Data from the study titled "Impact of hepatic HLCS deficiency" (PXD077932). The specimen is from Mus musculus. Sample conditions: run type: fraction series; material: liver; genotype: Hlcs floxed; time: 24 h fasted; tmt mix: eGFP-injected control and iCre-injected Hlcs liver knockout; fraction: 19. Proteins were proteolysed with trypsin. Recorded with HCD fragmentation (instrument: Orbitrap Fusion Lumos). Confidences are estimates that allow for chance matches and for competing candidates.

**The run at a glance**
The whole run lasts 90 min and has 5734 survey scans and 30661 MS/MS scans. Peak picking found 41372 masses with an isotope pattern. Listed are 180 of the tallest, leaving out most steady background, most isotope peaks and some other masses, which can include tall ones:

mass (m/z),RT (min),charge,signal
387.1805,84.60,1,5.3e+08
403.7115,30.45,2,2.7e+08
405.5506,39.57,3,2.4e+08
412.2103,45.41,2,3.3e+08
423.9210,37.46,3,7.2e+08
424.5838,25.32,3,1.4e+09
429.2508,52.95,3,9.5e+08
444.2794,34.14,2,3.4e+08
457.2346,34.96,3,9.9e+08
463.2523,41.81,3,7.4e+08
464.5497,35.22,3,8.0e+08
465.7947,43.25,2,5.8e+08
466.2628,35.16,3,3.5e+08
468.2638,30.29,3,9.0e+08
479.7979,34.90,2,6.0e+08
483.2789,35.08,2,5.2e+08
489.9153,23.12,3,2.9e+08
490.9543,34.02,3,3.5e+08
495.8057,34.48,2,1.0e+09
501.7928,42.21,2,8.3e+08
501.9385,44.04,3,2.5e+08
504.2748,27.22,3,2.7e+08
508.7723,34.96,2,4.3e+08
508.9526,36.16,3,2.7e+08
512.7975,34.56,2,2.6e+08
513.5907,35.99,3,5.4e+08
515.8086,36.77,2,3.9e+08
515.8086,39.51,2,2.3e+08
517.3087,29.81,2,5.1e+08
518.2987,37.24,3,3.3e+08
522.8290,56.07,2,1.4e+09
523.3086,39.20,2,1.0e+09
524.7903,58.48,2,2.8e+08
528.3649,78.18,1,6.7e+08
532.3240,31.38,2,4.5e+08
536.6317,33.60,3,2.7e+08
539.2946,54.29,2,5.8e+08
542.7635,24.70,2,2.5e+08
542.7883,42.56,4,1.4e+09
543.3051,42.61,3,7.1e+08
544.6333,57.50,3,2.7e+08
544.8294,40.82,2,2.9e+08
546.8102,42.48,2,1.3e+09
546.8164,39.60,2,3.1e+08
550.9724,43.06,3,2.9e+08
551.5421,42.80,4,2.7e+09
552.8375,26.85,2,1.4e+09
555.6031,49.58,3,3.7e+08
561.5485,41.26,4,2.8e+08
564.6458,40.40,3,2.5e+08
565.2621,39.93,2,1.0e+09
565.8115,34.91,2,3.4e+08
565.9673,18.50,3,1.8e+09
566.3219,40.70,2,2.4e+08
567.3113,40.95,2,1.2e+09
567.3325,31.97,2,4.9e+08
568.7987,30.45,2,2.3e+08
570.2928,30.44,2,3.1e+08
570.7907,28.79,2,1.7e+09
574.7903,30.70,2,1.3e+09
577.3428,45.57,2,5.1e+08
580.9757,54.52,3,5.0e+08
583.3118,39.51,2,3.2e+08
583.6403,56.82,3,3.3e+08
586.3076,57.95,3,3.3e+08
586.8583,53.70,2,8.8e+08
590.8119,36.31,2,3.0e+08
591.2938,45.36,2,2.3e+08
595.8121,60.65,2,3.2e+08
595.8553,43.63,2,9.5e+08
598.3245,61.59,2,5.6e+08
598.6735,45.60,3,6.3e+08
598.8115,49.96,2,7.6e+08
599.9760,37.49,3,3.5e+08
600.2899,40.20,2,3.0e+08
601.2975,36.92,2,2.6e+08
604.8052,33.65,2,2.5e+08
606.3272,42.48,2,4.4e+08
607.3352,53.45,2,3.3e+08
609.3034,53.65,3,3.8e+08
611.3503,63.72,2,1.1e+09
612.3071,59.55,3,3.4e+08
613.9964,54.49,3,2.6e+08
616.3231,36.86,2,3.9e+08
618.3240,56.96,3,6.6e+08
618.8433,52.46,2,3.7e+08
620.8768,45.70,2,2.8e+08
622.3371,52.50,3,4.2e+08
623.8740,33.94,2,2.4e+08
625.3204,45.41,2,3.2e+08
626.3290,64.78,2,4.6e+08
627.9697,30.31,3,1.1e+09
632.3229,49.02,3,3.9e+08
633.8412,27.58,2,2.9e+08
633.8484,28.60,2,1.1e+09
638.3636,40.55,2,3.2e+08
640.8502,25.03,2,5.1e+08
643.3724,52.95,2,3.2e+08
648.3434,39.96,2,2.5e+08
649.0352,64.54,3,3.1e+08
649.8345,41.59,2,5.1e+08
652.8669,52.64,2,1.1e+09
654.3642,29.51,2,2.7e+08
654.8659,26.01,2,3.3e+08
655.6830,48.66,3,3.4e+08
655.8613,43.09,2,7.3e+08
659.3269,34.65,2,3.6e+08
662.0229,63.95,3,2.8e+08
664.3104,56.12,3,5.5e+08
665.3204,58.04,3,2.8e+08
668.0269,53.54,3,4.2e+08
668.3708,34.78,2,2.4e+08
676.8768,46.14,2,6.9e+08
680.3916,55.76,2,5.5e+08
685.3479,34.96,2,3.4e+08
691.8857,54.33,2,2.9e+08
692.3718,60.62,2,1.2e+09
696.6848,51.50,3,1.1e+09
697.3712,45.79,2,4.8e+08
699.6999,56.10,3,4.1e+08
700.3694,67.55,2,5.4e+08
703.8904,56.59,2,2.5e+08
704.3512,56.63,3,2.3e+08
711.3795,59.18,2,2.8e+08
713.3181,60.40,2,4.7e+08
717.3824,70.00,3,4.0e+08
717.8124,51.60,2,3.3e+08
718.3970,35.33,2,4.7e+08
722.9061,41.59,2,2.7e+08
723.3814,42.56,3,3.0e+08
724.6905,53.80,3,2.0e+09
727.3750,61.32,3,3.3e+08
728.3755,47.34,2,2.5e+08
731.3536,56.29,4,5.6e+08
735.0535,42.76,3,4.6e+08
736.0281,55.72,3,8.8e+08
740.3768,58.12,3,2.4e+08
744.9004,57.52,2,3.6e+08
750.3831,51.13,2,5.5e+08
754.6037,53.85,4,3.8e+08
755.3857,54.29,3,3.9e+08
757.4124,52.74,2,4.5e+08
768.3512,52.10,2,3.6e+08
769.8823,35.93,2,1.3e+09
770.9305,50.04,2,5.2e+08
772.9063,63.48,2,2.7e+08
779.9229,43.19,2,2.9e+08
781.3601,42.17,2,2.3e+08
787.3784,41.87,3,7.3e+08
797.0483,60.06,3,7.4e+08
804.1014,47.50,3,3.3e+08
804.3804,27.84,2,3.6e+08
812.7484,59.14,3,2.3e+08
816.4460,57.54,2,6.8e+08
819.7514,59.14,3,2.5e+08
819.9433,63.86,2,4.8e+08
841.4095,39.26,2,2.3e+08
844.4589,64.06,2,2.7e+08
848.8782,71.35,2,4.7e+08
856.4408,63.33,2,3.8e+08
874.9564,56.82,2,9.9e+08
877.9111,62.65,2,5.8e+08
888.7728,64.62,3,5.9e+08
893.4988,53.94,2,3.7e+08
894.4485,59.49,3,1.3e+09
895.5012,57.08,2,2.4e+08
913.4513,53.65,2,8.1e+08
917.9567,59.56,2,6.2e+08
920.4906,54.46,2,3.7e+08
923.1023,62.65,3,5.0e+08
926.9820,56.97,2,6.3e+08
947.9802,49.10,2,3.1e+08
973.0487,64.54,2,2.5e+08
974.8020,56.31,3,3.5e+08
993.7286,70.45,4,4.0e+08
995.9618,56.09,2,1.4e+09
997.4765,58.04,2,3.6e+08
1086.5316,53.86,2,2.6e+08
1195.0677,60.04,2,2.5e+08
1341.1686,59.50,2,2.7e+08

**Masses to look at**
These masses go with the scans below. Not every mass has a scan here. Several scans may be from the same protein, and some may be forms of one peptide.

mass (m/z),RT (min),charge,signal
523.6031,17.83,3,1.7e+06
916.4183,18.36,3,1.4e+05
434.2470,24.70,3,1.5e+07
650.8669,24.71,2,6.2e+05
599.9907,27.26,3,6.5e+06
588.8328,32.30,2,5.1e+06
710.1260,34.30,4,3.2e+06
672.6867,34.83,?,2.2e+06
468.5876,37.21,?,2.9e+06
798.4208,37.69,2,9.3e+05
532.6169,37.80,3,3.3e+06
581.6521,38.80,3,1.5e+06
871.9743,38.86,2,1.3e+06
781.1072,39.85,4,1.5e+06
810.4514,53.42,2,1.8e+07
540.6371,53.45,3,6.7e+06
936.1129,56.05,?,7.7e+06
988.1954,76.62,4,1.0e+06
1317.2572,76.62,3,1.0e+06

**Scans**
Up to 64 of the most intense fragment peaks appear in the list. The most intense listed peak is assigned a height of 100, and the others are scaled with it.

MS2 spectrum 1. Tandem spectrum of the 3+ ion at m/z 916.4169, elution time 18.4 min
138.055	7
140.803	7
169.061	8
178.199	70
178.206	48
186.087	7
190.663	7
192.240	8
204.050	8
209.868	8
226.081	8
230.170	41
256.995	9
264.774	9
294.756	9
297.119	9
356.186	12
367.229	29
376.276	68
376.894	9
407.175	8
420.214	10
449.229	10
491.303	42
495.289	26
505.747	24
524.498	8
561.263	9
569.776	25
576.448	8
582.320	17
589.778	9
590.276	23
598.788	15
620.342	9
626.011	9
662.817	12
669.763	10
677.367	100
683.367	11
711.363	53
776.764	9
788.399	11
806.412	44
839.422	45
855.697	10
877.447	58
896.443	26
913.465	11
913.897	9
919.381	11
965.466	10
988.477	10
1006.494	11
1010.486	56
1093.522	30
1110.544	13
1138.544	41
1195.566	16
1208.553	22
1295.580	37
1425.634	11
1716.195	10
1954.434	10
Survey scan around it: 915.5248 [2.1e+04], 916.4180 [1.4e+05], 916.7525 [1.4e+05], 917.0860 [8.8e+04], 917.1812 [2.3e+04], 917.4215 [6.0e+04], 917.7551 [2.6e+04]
Annotation: 376.276 y1 +K[+229.1629], 491.303 y2 +D, 620.342 y3 +E, 677.367 y4 +G, 806.412 y5 +E, 877.447 y6 +A, 1006.494 y7 +E, 1093.522 y8 +S, 1208.553 y9 +D, 1295.580 y10 +S, 367.229 b1 +[+229.1629]-H, 495.289 b2 +Q, 582.320 b3 +S, 711.363 b4 +E, 356.186 b4^2, 839.422 b5 +Q, 420.214 b5^2, 896.443 b6 +G, 1010.486 b7 +N, 505.747 b7^2, 1138.544 b8 +Q, 569.776 b8^2, 1195.566 b9 +G, 788.399 y5-H2O, 988.477 y7-H2O, 561.263 b8-NH3^2, 589.778 b9-NH3^2, 683.367 a4, 1110.544 a8, 186.087 int(QG), 230.170 intact tag
First choice: [+229.1629]-HQSEQGNQGQESDSEAEGEDK[+229.1629]
Certainty: 0.99
Close rivals: none
Protein: SPARC-like protein 1 (Sparcl1, P70663)

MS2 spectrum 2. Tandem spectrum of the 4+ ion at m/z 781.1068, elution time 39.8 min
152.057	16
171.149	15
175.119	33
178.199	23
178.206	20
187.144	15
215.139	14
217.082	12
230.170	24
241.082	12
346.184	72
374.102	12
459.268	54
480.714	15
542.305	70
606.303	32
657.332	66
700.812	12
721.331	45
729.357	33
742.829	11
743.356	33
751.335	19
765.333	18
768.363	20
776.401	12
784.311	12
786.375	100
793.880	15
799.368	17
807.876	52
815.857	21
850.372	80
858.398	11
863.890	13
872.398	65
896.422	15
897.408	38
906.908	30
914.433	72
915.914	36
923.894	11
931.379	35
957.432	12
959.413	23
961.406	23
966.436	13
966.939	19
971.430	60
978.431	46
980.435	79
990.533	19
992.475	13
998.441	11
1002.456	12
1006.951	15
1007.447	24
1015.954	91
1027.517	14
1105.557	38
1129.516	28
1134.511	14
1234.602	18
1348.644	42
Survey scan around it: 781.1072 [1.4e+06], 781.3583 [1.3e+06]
Annotation: 175.119 y1 +R, 346.184 y3 +GN, 459.268 y4 +L, 606.303 y5 +M[+15.9949], 721.331 y6 +D, 850.372 y7 +E, 978.431 y8 +Q, 215.139 b2 +LT, 990.533 b7, 1105.557 b8 +D, 1234.602 b9 +E, 1348.644 b10 +N, 743.356 b11^2 +H, 807.876 b12^2 +E, 872.398 b13^2 +E, 915.914 b14^2 +S, 980.435 b15^2 +E, 1015.954 b16^2 +A, 542.305 y5-CH4SO, 657.332 y6-CH4SO, 786.375 y7-CH4SO, 914.433 y8-CH4SO, 961.406 y8-NH3, 480.714 y8-H2O^2, 1027.517 y9-CH4SO, 799.368 b12-NH3^2, 863.890 b13-NH3^2, 906.908 b14-H2O^2, 971.430 b15-H2O^2, 1006.951 b16-H2O^2, 1007.447 b16-NH3^2, 187.144 a2, 217.082 int(TD), 230.170 intact tag
First choice: LTDTSK[+229.1629]DDENHEESEALQEDM[+15.9949]LGNR
Certainty: 0.99
Close rivals: none
Protein: Cell division cycle and apoptosis regulator protein 1 (Ccar1, Q8CH18)

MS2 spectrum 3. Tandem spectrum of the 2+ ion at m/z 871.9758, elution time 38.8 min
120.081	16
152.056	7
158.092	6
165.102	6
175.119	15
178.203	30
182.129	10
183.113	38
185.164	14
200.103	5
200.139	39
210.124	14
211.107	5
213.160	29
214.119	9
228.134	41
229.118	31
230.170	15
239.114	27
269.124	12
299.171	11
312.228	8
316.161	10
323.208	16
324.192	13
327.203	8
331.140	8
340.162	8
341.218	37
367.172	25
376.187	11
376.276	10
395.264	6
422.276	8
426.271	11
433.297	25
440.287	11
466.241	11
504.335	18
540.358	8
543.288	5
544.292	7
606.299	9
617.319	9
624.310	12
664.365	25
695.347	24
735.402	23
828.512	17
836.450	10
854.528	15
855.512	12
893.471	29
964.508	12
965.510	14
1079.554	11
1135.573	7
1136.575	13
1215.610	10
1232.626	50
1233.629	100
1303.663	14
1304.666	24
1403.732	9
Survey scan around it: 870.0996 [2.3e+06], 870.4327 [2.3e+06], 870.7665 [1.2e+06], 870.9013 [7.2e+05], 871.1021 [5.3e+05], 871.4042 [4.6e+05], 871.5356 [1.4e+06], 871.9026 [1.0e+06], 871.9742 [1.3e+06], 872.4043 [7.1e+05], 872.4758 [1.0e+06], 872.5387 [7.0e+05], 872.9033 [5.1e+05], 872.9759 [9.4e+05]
Annotation: 376.276 y1 +K[+229.1629], 433.297 y2 +G, 504.335 y3 +A, 664.365 y4 +C[+57.0215], 735.402 y5 +A, 836.450 y6 +T, 893.471 y7 +G, 964.508 y8 +A, 1135.573 y10 +GN, 1232.626 y11 +P, 1303.663 y12 +A, 228.134 b2 +QV, 341.218 b3 +L, 440.287 b4 +V, 1215.610 y11-NH3, 210.124 b2-H2O, 211.107 b2-NH3, 323.208 b3-H2O, 324.192 b3-NH3, 422.276 b4-H2O, 200.139 a2, 269.124 int(PGN), 312.228 int(VLV), 340.162 int(APGN), 230.170 intact tag, 965.510 y8+i
First choice: QVLVAPGNAGTAC[+57.0215]AGK[+229.1629]
Certainty: 0.99
Close rivals: none
Protein: Trifunctional purine biosynthetic protein adenosine-3 (Gart, Q64737)

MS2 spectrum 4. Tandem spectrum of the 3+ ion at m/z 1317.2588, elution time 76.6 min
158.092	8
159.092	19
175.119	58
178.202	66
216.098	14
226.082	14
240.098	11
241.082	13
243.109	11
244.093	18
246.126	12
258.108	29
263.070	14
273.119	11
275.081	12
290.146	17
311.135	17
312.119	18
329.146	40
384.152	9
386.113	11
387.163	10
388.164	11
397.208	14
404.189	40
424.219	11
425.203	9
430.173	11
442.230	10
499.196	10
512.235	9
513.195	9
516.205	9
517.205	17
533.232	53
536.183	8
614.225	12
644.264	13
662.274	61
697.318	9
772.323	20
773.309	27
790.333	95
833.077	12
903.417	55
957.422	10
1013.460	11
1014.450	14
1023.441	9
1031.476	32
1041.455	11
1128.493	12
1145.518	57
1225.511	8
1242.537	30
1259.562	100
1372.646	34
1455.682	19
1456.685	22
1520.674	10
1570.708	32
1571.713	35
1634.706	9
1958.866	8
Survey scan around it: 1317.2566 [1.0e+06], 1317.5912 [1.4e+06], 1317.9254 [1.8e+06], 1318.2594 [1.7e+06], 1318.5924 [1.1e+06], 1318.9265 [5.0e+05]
Annotation: 175.119 y1 +R, 290.146 y2 +D, 404.189 y3 +N, 533.232 y4 +E, 662.274 y5 +E, 790.333 y6 +Q, 903.417 y7 +I, 1031.476 y8 +Q, 1145.518 y9 +N, 1259.562 y10 +N, 1372.646 y11 +I, 1634.706 y13 +DM[+15.9949], 258.108 b2 +QE, 329.146 b3 +A, 442.230 b4 +L, 957.422 b9, 158.092 y1-NH3, 273.119 y2-NH3, 387.163 y3-NH3, 516.205 y4-NH3, 644.264 y5-H2O, 772.323 y6-H2O, 773.309 y6-NH3, 1013.460 y8-H2O, 1014.450 y8-NH3, 1128.493 y9-NH3, 1242.537 y10-NH3, 1455.682 y12-CH4SO, 1570.708 y13-CH4SO, 240.098 b2-H2O, 241.082 b2-NH3, 311.135 b3-H2O, 312.119 b3-NH3, 424.219 b4-H2O, 425.203 b4-NH3, 512.235 b5-NH3, 697.318 b7-NH3, 1041.455 b10-NH3, 216.098 int(SQ), 243.109 int(QN), 244.093 int(QD), 263.070 int(DM[+15.9949]), 275.081 int(NC[+57.0215]), 388.164 int(SWN), 430.173 int(WNE), 517.205 int(SWNE), 536.183 int(C[+57.0215]IDM[+15.9949]), 159.092 immonium W, 1456.685 y12-CH4SO+i, 1571.713 y13-CH4SO+i
First choice: QEALSQGQDTLSWNEIQNC[+57.0215]IDM[+15.9949]INNQIQEENDR
Certainty: 0.99
Close rivals: none
Protein: Ras GTPase-activating-like protein IQGAP2 (Iqgap2, Q3UQ44)

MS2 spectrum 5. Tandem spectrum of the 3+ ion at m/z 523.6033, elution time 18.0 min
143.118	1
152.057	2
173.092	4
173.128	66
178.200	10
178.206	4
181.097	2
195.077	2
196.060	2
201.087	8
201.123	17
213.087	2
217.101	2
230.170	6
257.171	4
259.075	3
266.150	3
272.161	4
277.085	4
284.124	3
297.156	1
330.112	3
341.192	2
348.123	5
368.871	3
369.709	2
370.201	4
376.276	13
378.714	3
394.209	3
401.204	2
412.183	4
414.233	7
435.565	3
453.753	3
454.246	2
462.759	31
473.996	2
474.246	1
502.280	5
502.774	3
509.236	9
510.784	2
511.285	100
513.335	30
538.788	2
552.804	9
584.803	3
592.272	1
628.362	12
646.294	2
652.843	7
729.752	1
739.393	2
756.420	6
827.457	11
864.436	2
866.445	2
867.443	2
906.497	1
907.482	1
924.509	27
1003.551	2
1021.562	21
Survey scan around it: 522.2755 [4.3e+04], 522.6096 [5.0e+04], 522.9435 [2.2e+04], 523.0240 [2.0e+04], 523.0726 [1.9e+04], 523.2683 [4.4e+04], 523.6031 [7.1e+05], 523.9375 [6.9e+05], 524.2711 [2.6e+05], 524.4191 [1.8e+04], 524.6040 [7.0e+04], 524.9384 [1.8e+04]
Annotation: 376.276 y1 +K[+229.1629], 513.335 y2 +H, 257.171 y2^2, 628.362 y3 +D, 756.420 y4 +Q, 378.714 y4^2, 827.457 y5 +A, 414.233 y5^2, 924.509 y6 +P, 462.759 y6^2, 1021.562 y7 +P, 511.285 y7^2, 584.803 y8^2 +M[+15.9949], 201.123 b2 +TV, 272.161 b3 +A, 401.204 b4 +E, 739.393 y4-NH3, 369.709 y4-H2O^2, 370.201 y4-NH3^2, 906.497 y6-H2O, 907.482 y6-NH3, 453.753 y6-H2O^2, 454.246 y6-NH3^2, 1003.551 y7-H2O, 502.280 y7-H2O^2, 502.774 y7-NH3^2, 552.804 y8-CH4SO^2, 173.128 a2, 173.092 int(AE-CO), 201.087 int(AE), 259.075 int(EM[+15.9949]-H2O), 266.150 int(PPA), 277.085 int(EM[+15.9949]), 297.156 int(PAQ), 330.112 int(AEM[+15.9949]-H2O), 348.123 int(AEM[+15.9949]), 394.209 int(PPAQ), 412.183 int(PAQD), 509.236 int(PPAQD), 646.294 int(PPAQDH), 230.170 intact tag
First choice: TVAEM[+15.9949]PPAQDHK[+229.1629]
Certainty: 0.99
Close rivals: none
Protein: Trifunctional purine biosynthetic protein adenosine-3 (Gart, Q64737)

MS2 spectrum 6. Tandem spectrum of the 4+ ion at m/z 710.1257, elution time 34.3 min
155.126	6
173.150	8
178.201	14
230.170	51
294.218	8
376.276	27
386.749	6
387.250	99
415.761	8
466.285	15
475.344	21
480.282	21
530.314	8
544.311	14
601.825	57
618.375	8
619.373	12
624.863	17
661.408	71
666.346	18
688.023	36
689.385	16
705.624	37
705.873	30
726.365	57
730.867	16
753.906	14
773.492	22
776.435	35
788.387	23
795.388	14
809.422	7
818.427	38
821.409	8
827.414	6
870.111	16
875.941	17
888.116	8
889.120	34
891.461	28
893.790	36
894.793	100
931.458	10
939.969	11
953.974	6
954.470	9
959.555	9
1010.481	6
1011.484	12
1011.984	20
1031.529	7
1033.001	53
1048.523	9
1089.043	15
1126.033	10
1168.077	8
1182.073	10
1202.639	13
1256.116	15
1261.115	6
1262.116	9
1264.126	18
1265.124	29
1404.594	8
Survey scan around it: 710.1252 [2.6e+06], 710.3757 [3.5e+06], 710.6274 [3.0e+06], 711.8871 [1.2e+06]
Annotation: 376.276 y1 +K[+229.1629], 475.344 y2 +V, 661.408 y4 +GE, 776.435 y5 +D, 891.461 y6 +D, 624.863 y7^2 +K[+229.1629], 689.385 y8^2 +E, 753.906 y9^2 +E, 818.427 y10^2 +E, 875.941 y11^2 +D, 939.969 y12^2 +Q, 1033.001 y14^2 +GE, 1126.033 y16^2 +AD, 294.218 b1^2 +[+229.1629]-K[+229.1629], 773.492 b3 +AD, 387.250 b3^2, 415.761 b4^2 +G, 959.555 b5 +E, 480.282 b5^2, 544.311 b6^2 +Q, 1202.639 b7 +D, 601.825 b7^2, 666.346 b8^2 +E, 730.867 b9^2 +E, 795.388 b10^2 +E, 1031.529 b12^2 +K[+229.1629]D, 688.023 b12^3, 1089.043 b13^2 +D, 726.365 b13^3, 1182.073 b15^2 +GE, 788.387 b15^3, 821.409 b16^3 +V, 809.422 y10-H2O^2, 931.458 y12-NH3^2, 705.624 parent-H2O^4, 705.873 parent-NH3^4, 230.170 intact tag
First choice: [+229.1629]-K[+229.1629]ADGEQDEEEK[+229.1629]DDGEVK[+229.1629]
Certainty: 0.99
Close rivals: none
Protein: Cell division cycle and apoptosis regulator protein 1 (Ccar1, Q8CH18)

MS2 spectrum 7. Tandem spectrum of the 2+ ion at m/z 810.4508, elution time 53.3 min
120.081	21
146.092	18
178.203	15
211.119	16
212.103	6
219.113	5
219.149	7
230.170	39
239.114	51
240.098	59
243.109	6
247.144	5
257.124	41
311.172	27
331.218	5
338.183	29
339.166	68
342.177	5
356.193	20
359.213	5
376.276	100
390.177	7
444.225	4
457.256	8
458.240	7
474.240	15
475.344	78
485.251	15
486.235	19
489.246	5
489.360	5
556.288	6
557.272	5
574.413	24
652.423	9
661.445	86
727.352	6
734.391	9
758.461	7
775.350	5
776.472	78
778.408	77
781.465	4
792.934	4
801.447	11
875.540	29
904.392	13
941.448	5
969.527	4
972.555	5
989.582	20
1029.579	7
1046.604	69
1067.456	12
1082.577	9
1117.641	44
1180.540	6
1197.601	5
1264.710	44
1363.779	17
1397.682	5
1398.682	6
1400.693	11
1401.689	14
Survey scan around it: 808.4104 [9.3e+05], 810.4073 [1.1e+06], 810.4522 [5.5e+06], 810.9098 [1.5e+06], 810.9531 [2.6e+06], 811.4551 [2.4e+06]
Annotation: 376.276 y1 +K[+229.1629], 475.344 y2 +V, 574.413 y3 +V, 661.445 y4 +S, 776.472 y5 +D, 875.540 y6 +V, 989.582 y7 +N, 1046.604 y8 +G, 1117.641 y9 +A, 1264.710 y10 +F, 1363.779 y11 +V, 257.124 b2 +QQ, 356.193 b3 +V, 758.461 y5-H2O, 972.555 y7-NH3, 1029.579 y8-NH3, 239.114 b2-H2O, 240.098 b2-NH3, 338.183 b3-H2O, 339.166 b3-NH3, 485.251 b4-H2O, 486.235 b4-NH3, 556.288 b5-H2O, 557.272 b5-NH3, 727.352 b7-H2O, 941.448 b9-H2O, 801.447 parent-H2O^2, 219.113 int(FA), 219.149 int(VF-CO), 243.109 int(AGN), 247.144 int(VF), 342.177 int(AGNV), 390.177 int(FAGN), 120.081 immonium F, 230.170 intact tag
First choice: QQVFAGNVDSVVK[+229.1629]
Certainty: 0.99
Close rivals: none
Protein: Ras GTPase-activating-like protein IQGAP2 (Iqgap2, Q3UQ44)

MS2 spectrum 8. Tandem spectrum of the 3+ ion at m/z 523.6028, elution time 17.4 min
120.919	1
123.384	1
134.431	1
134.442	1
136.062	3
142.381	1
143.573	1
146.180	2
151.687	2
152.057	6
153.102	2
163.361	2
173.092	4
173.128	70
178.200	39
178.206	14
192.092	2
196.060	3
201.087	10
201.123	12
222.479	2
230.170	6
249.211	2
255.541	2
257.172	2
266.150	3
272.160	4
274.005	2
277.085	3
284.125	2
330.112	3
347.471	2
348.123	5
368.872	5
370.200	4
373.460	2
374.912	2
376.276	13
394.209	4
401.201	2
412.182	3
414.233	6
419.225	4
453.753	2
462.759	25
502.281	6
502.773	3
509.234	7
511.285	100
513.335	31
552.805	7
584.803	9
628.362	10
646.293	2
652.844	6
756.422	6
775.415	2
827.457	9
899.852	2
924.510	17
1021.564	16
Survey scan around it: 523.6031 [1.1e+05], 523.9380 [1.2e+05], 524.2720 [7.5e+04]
Same precursor as scan 5. Recurring here: scan 5's y4, y5, y5^2, y6, y6^2, y7, y7^2 and y8^2.
Annotation: 376.276 y1 +K[+229.1629], 513.335 y2 +H, 257.172 y2^2, 628.362 y3 +D, 756.422 y4 +Q, 827.457 y5 +A, 414.233 y5^2, 924.510 y6 +P, 462.759 y6^2, 1021.564 y7 +P, 511.285 y7^2, 584.803 y8^2 +M[+15.9949], 201.123 b2 +TV, 272.160 b3 +A, 401.201 b4 +E, 370.200 y4-NH3^2, 453.753 y6-H2O^2, 502.281 y7-H2O^2, 502.773 y7-NH3^2, 552.805 y8-CH4SO^2, 173.128 a2, 173.092 int(AE-CO), 201.087 int(AE), 266.150 int(PPA), 277.085 int(EM[+15.9949]), 330.112 int(AEM[+15.9949]-H2O), 348.123 int(AEM[+15.9949]), 394.209 int(PPAQ), 412.182 int(PAQD), 509.234 int(PPAQD), 646.293 int(PPAQDH), 230.170 intact tag
First choice: TVAEM[+15.9949]PPAQDHK[+229.1629]
Certainty: 0.99
Close rivals: none
Protein: Trifunctional purine biosynthetic protein adenosine-3 (Gart, Q64737)

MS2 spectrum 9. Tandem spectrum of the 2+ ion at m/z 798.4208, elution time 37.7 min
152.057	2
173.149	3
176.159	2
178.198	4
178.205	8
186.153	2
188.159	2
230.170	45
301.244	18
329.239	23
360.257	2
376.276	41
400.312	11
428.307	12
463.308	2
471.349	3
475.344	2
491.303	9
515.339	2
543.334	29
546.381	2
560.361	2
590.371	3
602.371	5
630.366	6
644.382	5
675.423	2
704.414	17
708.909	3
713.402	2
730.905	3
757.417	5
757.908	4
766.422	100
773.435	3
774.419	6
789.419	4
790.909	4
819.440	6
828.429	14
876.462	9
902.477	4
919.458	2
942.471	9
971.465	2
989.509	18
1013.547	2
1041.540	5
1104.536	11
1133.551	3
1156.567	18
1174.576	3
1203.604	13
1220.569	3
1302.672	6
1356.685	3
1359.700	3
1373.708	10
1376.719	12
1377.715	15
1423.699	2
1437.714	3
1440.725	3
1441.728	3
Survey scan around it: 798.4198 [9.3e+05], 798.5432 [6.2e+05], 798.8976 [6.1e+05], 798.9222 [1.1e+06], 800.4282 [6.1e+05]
Annotation: 376.276 y1 +K[+229.1629], 491.303 y2 +D, 590.371 y3 +V, 704.414 y4 +N, 819.440 y5 +D, 329.239 b1 +[+229.1629]-V, 428.307 b2 +V, 543.334 b3 +D, 630.366 b4 +S, 1220.569 b9, 902.477 y6-CH4SO, 989.509 y7-CH4SO, 1104.536 y8-CH4SO, 1203.604 y9-CH4SO, 713.402 b5-CH4SO, 828.429 b6-CH4SO, 942.471 b7-CH4SO, 1041.540 b8-CH4SO, 1156.567 b9-CH4SO, 301.244 a1, 400.312 a2, 515.339 a3, 602.371 a4, 766.422 parent-CH4SO^2, 789.419 parent-H2O^2, 230.170 intact tag
First choice: [+229.1629]-VVDSM[+15.9949]DNVDK[+229.1629]
Certainty: 0.99
Close rivals: none
Protein: Large ribosomal subunit protein uL29m (Mrpl47, Q8K2Y7)

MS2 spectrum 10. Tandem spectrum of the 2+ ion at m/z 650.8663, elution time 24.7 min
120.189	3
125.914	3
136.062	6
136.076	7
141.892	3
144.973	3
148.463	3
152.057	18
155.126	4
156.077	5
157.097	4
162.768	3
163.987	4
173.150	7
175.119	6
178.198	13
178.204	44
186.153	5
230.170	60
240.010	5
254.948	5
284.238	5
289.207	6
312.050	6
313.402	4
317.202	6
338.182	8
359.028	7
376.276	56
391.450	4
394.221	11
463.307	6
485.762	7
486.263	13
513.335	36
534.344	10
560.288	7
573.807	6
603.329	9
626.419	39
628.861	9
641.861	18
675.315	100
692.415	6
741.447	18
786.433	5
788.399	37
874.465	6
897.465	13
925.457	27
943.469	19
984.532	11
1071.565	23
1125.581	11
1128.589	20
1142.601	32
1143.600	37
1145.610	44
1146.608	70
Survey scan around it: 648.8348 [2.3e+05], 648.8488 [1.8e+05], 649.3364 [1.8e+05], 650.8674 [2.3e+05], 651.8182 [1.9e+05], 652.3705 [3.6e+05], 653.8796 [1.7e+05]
Annotation: 376.276 y1 +K[+229.1629], 513.335 y2 +H, 626.419 y3 +L, 741.447 y4 +D, 984.532 y6 +NE, 317.202 b1 +[+229.1629]-S, 560.288 b3 +NE, 675.315 b4 +D, 788.399 b5 +L, 925.457 b6 +H, 289.207 a1, 897.465 a6, 641.861 parent-H2O^2, 230.170 intact tag
First choice: [+229.1629]-SNEDLHK[+229.1629]
Certainty: 0.95
Close rivals: none
Protein: Large ribosomal subunit protein uL29m (Mrpl47, Q8K2Y7)

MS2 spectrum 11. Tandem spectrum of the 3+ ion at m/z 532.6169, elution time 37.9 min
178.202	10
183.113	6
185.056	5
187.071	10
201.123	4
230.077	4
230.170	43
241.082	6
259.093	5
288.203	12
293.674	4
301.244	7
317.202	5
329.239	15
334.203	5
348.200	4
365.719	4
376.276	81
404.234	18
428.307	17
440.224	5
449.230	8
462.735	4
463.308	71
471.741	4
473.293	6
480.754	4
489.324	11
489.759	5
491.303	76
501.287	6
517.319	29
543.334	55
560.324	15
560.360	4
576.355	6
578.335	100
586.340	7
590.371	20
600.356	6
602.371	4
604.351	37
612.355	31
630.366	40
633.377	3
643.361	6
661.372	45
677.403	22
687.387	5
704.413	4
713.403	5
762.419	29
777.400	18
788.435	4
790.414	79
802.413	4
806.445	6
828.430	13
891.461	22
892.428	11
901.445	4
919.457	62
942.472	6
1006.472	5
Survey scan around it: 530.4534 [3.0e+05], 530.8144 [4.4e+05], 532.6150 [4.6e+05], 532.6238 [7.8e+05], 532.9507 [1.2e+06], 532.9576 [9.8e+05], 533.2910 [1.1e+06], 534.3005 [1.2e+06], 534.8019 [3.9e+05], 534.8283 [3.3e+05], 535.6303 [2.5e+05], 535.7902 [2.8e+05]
The same neutral mass as scan 9, in a different charge state and at about the same time. The peaks in common include scan 9's b1, b2, b3, b4, y1, y2, y3 and y4.
Annotation: 376.276 y1 +K[+229.1629], 491.303 y2 +D, 590.371 y3 +V, 704.413 y4 +N, 329.239 b1 +[+229.1629]-V, 428.307 b2 +V, 543.334 b3 +D, 630.366 b4 +S, 777.400 b5 +M[+15.9949], 892.428 b6 +D, 1006.472 b7 +N, 473.293 y2-H2O, 687.387 y4-NH3, 802.413 y5-NH3, 612.355 b4-H2O, 713.403 b5-CH4SO, 828.430 b6-CH4SO, 942.472 b7-CH4SO, 301.244 a1, 602.371 a4, 230.170 intact tag
First choice: [+229.1629]-VVDSM[+15.9949]DNVDK[+229.1629]
Certainty: 0.99
Close rivals: none
Protein: Large ribosomal subunit protein uL29m (Mrpl47, Q8K2Y7)

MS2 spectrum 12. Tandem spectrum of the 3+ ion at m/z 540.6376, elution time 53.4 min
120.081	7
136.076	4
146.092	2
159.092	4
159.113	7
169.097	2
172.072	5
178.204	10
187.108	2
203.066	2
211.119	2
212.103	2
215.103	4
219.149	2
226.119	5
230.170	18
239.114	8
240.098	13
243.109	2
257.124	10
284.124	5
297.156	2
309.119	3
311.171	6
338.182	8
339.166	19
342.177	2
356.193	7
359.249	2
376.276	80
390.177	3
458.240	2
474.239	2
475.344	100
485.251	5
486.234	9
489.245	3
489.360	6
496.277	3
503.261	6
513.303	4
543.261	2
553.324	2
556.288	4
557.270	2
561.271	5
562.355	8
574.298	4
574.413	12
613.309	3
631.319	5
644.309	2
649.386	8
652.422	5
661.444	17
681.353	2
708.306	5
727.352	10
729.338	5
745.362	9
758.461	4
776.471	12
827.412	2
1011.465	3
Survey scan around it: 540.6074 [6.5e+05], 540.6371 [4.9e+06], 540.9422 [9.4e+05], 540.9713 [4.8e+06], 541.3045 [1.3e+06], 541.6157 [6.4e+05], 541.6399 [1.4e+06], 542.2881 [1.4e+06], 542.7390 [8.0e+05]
The same neutral mass as scan 7, in a different charge state and at about the same time. Shared peaks include scan 7's b2, b3, y1, y2, y3, y4 and y5.
Annotation: 376.276 y1 +K[+229.1629], 475.344 y2 +V, 574.413 y3 +V, 661.444 y4 +S, 776.471 y5 +D, 257.124 b2 +QQ, 356.193 b3 +V, 503.261 b4 +F, 574.298 b5 +A, 631.319 b6 +G, 745.362 b7 +N, 359.249 y1-NH3, 758.461 y5-H2O, 239.114 b2-H2O, 240.098 b2-NH3, 338.182 b3-H2O, 339.166 b3-NH3, 485.251 b4-H2O, 486.234 b4-NH3, 556.288 b5-H2O, 557.270 b5-NH3, 613.309 b6-H2O, 727.352 b7-H2O, 827.412 b8-NH3, 159.113 int(SV-CO), 169.097 int(SV-H2O), 172.072 int(GN), 187.108 int(SV), 203.066 int(DS), 215.103 int(VD), 243.109 int(AGN), 342.177 int(AGNV), 390.177 int(FAGN), 120.081 immonium F, 230.170 intact tag
First choice: QQVFAGNVDSVVK[+229.1629]
Certainty: 0.99
Close rivals: none
Protein: Ras GTPase-activating-like protein IQGAP2 (Iqgap2, Q3UQ44)

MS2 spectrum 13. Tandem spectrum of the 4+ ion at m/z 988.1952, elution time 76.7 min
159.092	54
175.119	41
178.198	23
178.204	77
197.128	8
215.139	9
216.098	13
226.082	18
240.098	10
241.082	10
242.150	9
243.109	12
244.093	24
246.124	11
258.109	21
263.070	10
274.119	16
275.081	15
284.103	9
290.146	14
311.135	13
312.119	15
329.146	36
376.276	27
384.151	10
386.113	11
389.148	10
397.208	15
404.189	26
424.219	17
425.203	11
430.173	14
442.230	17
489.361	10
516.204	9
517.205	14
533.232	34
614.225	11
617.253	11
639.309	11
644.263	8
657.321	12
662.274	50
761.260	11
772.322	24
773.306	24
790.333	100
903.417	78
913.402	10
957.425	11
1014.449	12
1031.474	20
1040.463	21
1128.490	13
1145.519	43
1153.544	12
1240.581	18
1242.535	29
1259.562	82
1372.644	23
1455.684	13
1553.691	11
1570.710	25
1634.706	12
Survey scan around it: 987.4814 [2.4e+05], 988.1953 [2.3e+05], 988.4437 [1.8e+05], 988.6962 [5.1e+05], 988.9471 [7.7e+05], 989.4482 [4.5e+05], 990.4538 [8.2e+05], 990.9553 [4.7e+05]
Same neutral mass as scan 4, in a different charge state and at about the same time. Shared peaks include scan 4's y5, y6, y7, y8, y9, y10, y11 and y13.
Annotation: 175.119 y1 +R, 290.146 y2 +D, 404.189 y3 +N, 533.232 y4 +E, 662.274 y5 +E, 790.333 y6 +Q, 903.417 y7 +I, 1031.474 y8 +Q, 1145.519 y9 +N, 1259.562 y10 +N, 1372.644 y11 +I, 1634.706 y13 +DM[+15.9949], 258.109 b2 +QE, 329.146 b3 +A, 442.230 b4 +L, 657.321 b6 +SQ, 957.425 b9 +GQD, 516.204 y4-NH3, 644.263 y5-H2O, 772.322 y6-H2O, 773.306 y6-NH3, 1014.449 y8-NH3, 1128.490 y9-NH3, 1242.535 y10-NH3, 1455.684 y12-CH4SO, 1570.710 y13-CH4SO, 240.098 b2-H2O, 241.082 b2-NH3, 311.135 b3-H2O, 312.119 b3-NH3, 424.219 b4-H2O, 425.203 b4-NH3, 639.309 b6-H2O, 1040.463 b10-H2O, 1153.544 b11-H2O, 1240.581 b12-H2O, 197.128 int(TL-H2O), 215.139 int(TL), 216.098 int(SQ), 242.150 int(IQ), 243.109 int(QN), 244.093 int(QD), 246.124 int(SW-CO), 263.070 int(DM[+15.9949]), 274.119 int(SW), 275.081 int(NC[+57.0215]), 389.148 int(C[+57.0215]ID), 430.173 int(WNE), 517.205 int(SWNE), 159.092 immonium W
First choice: QEALSQGQDTLSWNEIQNC[+57.0215]IDM[+15.9949]INNQIQEENDR
Certainty: 0.98
Close rivals: none
Protein: Ras GTPase-activating-like protein IQGAP2 (Iqgap2, Q3UQ44)

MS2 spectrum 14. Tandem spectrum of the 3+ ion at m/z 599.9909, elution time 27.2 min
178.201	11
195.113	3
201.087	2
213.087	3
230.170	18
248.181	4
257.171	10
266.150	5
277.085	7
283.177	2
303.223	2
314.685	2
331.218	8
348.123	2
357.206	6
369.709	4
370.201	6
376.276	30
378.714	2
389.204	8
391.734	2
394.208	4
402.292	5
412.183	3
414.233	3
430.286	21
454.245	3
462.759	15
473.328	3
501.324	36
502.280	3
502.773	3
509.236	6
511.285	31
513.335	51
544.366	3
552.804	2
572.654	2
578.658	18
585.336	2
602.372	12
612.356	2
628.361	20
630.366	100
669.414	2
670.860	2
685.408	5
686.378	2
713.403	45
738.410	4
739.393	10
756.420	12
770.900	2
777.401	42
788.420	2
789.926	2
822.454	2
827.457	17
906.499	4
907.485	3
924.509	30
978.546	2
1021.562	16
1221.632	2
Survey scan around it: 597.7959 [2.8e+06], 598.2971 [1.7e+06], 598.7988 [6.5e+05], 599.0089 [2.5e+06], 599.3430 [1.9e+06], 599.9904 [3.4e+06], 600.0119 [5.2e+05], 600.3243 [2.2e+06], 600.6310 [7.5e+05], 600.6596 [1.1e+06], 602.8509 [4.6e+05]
Relative to scan 5, this peptide measures about 229.16 Da heavier. Recurring here: that scan's y4, y4^2, y5, y5^2, y6, y6^2, y7 and y7^2. Shifted by that mass: scan 5's b2 to 430.286, b3 to 501.324, b4 to 630.366.
Annotation: 376.276 y1 +K[+229.1629], 513.335 y2 +H, 257.171 y2^2, 628.361 y3 +D, 314.685 y3^2, 756.420 y4 +Q, 378.714 y4^2, 827.457 y5 +A, 414.233 y5^2, 924.509 y6 +P, 462.759 y6^2, 1021.562 y7 +P, 511.285 y7^2, 331.218 b1 +[+229.1629]-T, 430.286 b2 +V, 501.324 b3 +A, 630.366 b4 +E, 777.401 b5 +M[+15.9949], 738.410 y4-H2O, 739.393 y4-NH3, 369.709 y4-H2O^2, 370.201 y4-NH3^2, 906.499 y6-H2O, 907.485 y6-NH3, 454.245 y6-NH3^2, 502.280 y7-H2O^2, 502.773 y7-NH3^2, 612.356 b4-H2O, 713.403 b5-CH4SO, 978.546 b8-CH4SO, 1221.632 b10-CH4SO, 303.223 a1, 402.292 a2, 473.328 a3, 602.372 a4, 578.658 parent-CH4SO^3, 195.113 int(PP), 201.087 int(AE), 266.150 int(PPA), 277.085 int(EM[+15.9949]), 348.123 int(AEM[+15.9949]), 394.208 int(PPAQ), 412.183 int(PAQD), 509.236 int(PPAQD), 230.170 intact tag
First choice: [+229.1629]-TVAEM[+15.9949]PPAQDHK[+229.1629]
Certainty: 0.99
Close rivals: none
Protein: Trifunctional purine biosynthetic protein adenosine-3 (Gart, Q64737)

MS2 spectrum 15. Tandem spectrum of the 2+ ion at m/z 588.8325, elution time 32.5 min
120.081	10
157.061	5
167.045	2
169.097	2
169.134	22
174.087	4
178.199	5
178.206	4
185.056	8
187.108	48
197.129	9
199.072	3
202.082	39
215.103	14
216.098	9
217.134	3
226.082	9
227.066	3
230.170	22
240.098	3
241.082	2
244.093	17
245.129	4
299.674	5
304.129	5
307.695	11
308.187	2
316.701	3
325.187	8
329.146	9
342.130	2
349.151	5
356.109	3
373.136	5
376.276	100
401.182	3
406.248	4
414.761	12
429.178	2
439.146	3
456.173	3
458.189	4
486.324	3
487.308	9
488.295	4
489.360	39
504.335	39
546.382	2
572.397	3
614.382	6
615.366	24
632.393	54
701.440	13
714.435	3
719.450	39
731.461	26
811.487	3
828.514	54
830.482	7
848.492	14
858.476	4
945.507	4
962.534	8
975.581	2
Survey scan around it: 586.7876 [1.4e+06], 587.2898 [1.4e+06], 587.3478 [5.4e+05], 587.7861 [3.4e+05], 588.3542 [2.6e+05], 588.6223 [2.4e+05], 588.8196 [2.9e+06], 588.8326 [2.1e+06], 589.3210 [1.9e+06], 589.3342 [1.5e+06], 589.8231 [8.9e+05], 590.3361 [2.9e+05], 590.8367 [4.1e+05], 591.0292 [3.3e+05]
Annotation: 376.276 y1 +K[+229.1629], 504.335 y2 +Q, 632.393 y3 +Q, 731.461 y4 +V, 828.514 y5 +P, 414.761 y5^2, 975.581 y6 +F, 488.295 y6^2, 202.082 b2 +SN, 349.151 b3 +F, 486.324 y2-H2O, 487.308 y2-NH3, 614.382 y3-H2O, 615.366 y3-NH3, 714.435 y4-NH3, 811.487 y5-NH3, 406.248 y5-NH3^2, 185.056 b2-NH3, 429.178 b4-NH3, 174.087 a2, 169.134 int(PV-CO), 197.129 int(PV), 217.134 int(FP-CO), 245.129 int(FP), 325.187 int(PVQ), 120.081 immonium F, 230.170 intact tag
First choice: SNFPVQQK[+229.1629]
Certainty: 0.99
Close rivals: none
Protein: Trifunctional purine biosynthetic protein adenosine-3 (Gart, Q64737)

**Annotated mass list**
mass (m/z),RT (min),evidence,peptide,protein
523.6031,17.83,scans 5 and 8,TVAEM[+15.9949]PPAQDHK[+229.1629],Gart
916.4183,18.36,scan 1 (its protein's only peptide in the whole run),[+229.1629]-HQSEQGNQGQESDSEAEGEDK[+229.1629],Sparcl1 (rests on one peptide)
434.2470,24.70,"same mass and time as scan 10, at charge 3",[+229.1629]-SNEDLHK[+229.1629],Mrpl47
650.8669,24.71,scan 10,[+229.1629]-SNEDLHK[+229.1629],Mrpl47
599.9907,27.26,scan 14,[+229.1629]-TVAEM[+15.9949]PPAQDHK[+229.1629],Gart
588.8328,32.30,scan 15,SNFPVQQK[+229.1629],Gart
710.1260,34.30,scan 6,[+229.1629]-K[+229.1629]ADGEQDEEEK[+229.1629]DDGEVK[+229.1629],Ccar1
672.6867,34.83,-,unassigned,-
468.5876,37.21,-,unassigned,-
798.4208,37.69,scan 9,[+229.1629]-VVDSM[+15.9949]DNVDK[+229.1629],Mrpl47
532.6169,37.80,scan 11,[+229.1629]-VVDSM[+15.9949]DNVDK[+229.1629],Mrpl47
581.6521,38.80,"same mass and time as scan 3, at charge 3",QVLVAPGNAGTAC[+57.0215]AGK[+229.1629],Gart
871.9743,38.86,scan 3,QVLVAPGNAGTAC[+57.0215]AGK[+229.1629],Gart
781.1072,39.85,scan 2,LTDTSK[+229.1629]DDENHEESEALQEDM[+15.9949]LGNR,Ccar1
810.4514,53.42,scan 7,QQVFAGNVDSVVK[+229.1629],Iqgap2
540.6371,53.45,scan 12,QQVFAGNVDSVVK[+229.1629],Iqgap2
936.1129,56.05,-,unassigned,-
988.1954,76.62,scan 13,QEALSQGQDTLSWNEIQNC[+57.0215]IDM[+15.9949]INNQIQEENDR,Iqgap2
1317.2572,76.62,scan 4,QEALSQGQDTLSWNEIQNC[+57.0215]IDM[+15.9949]INNQIQEENDR,Iqgap2

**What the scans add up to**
- Scans 2 and 6: 2 peptides of Cell division cycle and apoptosis regulator protein 1 (Ccar1, Q8CH18). These scans cover residues 604-620 and 975-999 of its 1146 residues.
- Scans 3, 5, 8, 14 and 15: 3 peptides of Trifunctional purine biosynthetic protein adenosine-3 (Gart, Q64737). These scans cover residues 29-44, 208-219 and 799-806 of its 1010 residues.
- Scans 4, 7, 12 and 13: 2 peptides of Ras GTPase-activating-like protein IQGAP2 (Iqgap2, Q3UQ44). These scans cover residues 421-453 and 714-726 of its 1575 residues.
- Scans 9, 10 and 11: 2 peptides of Large ribosomal subunit protein uL29m (Mrpl47, Q8K2Y7). These scans cover residues 96-102 and 137-146 of its 252 residues.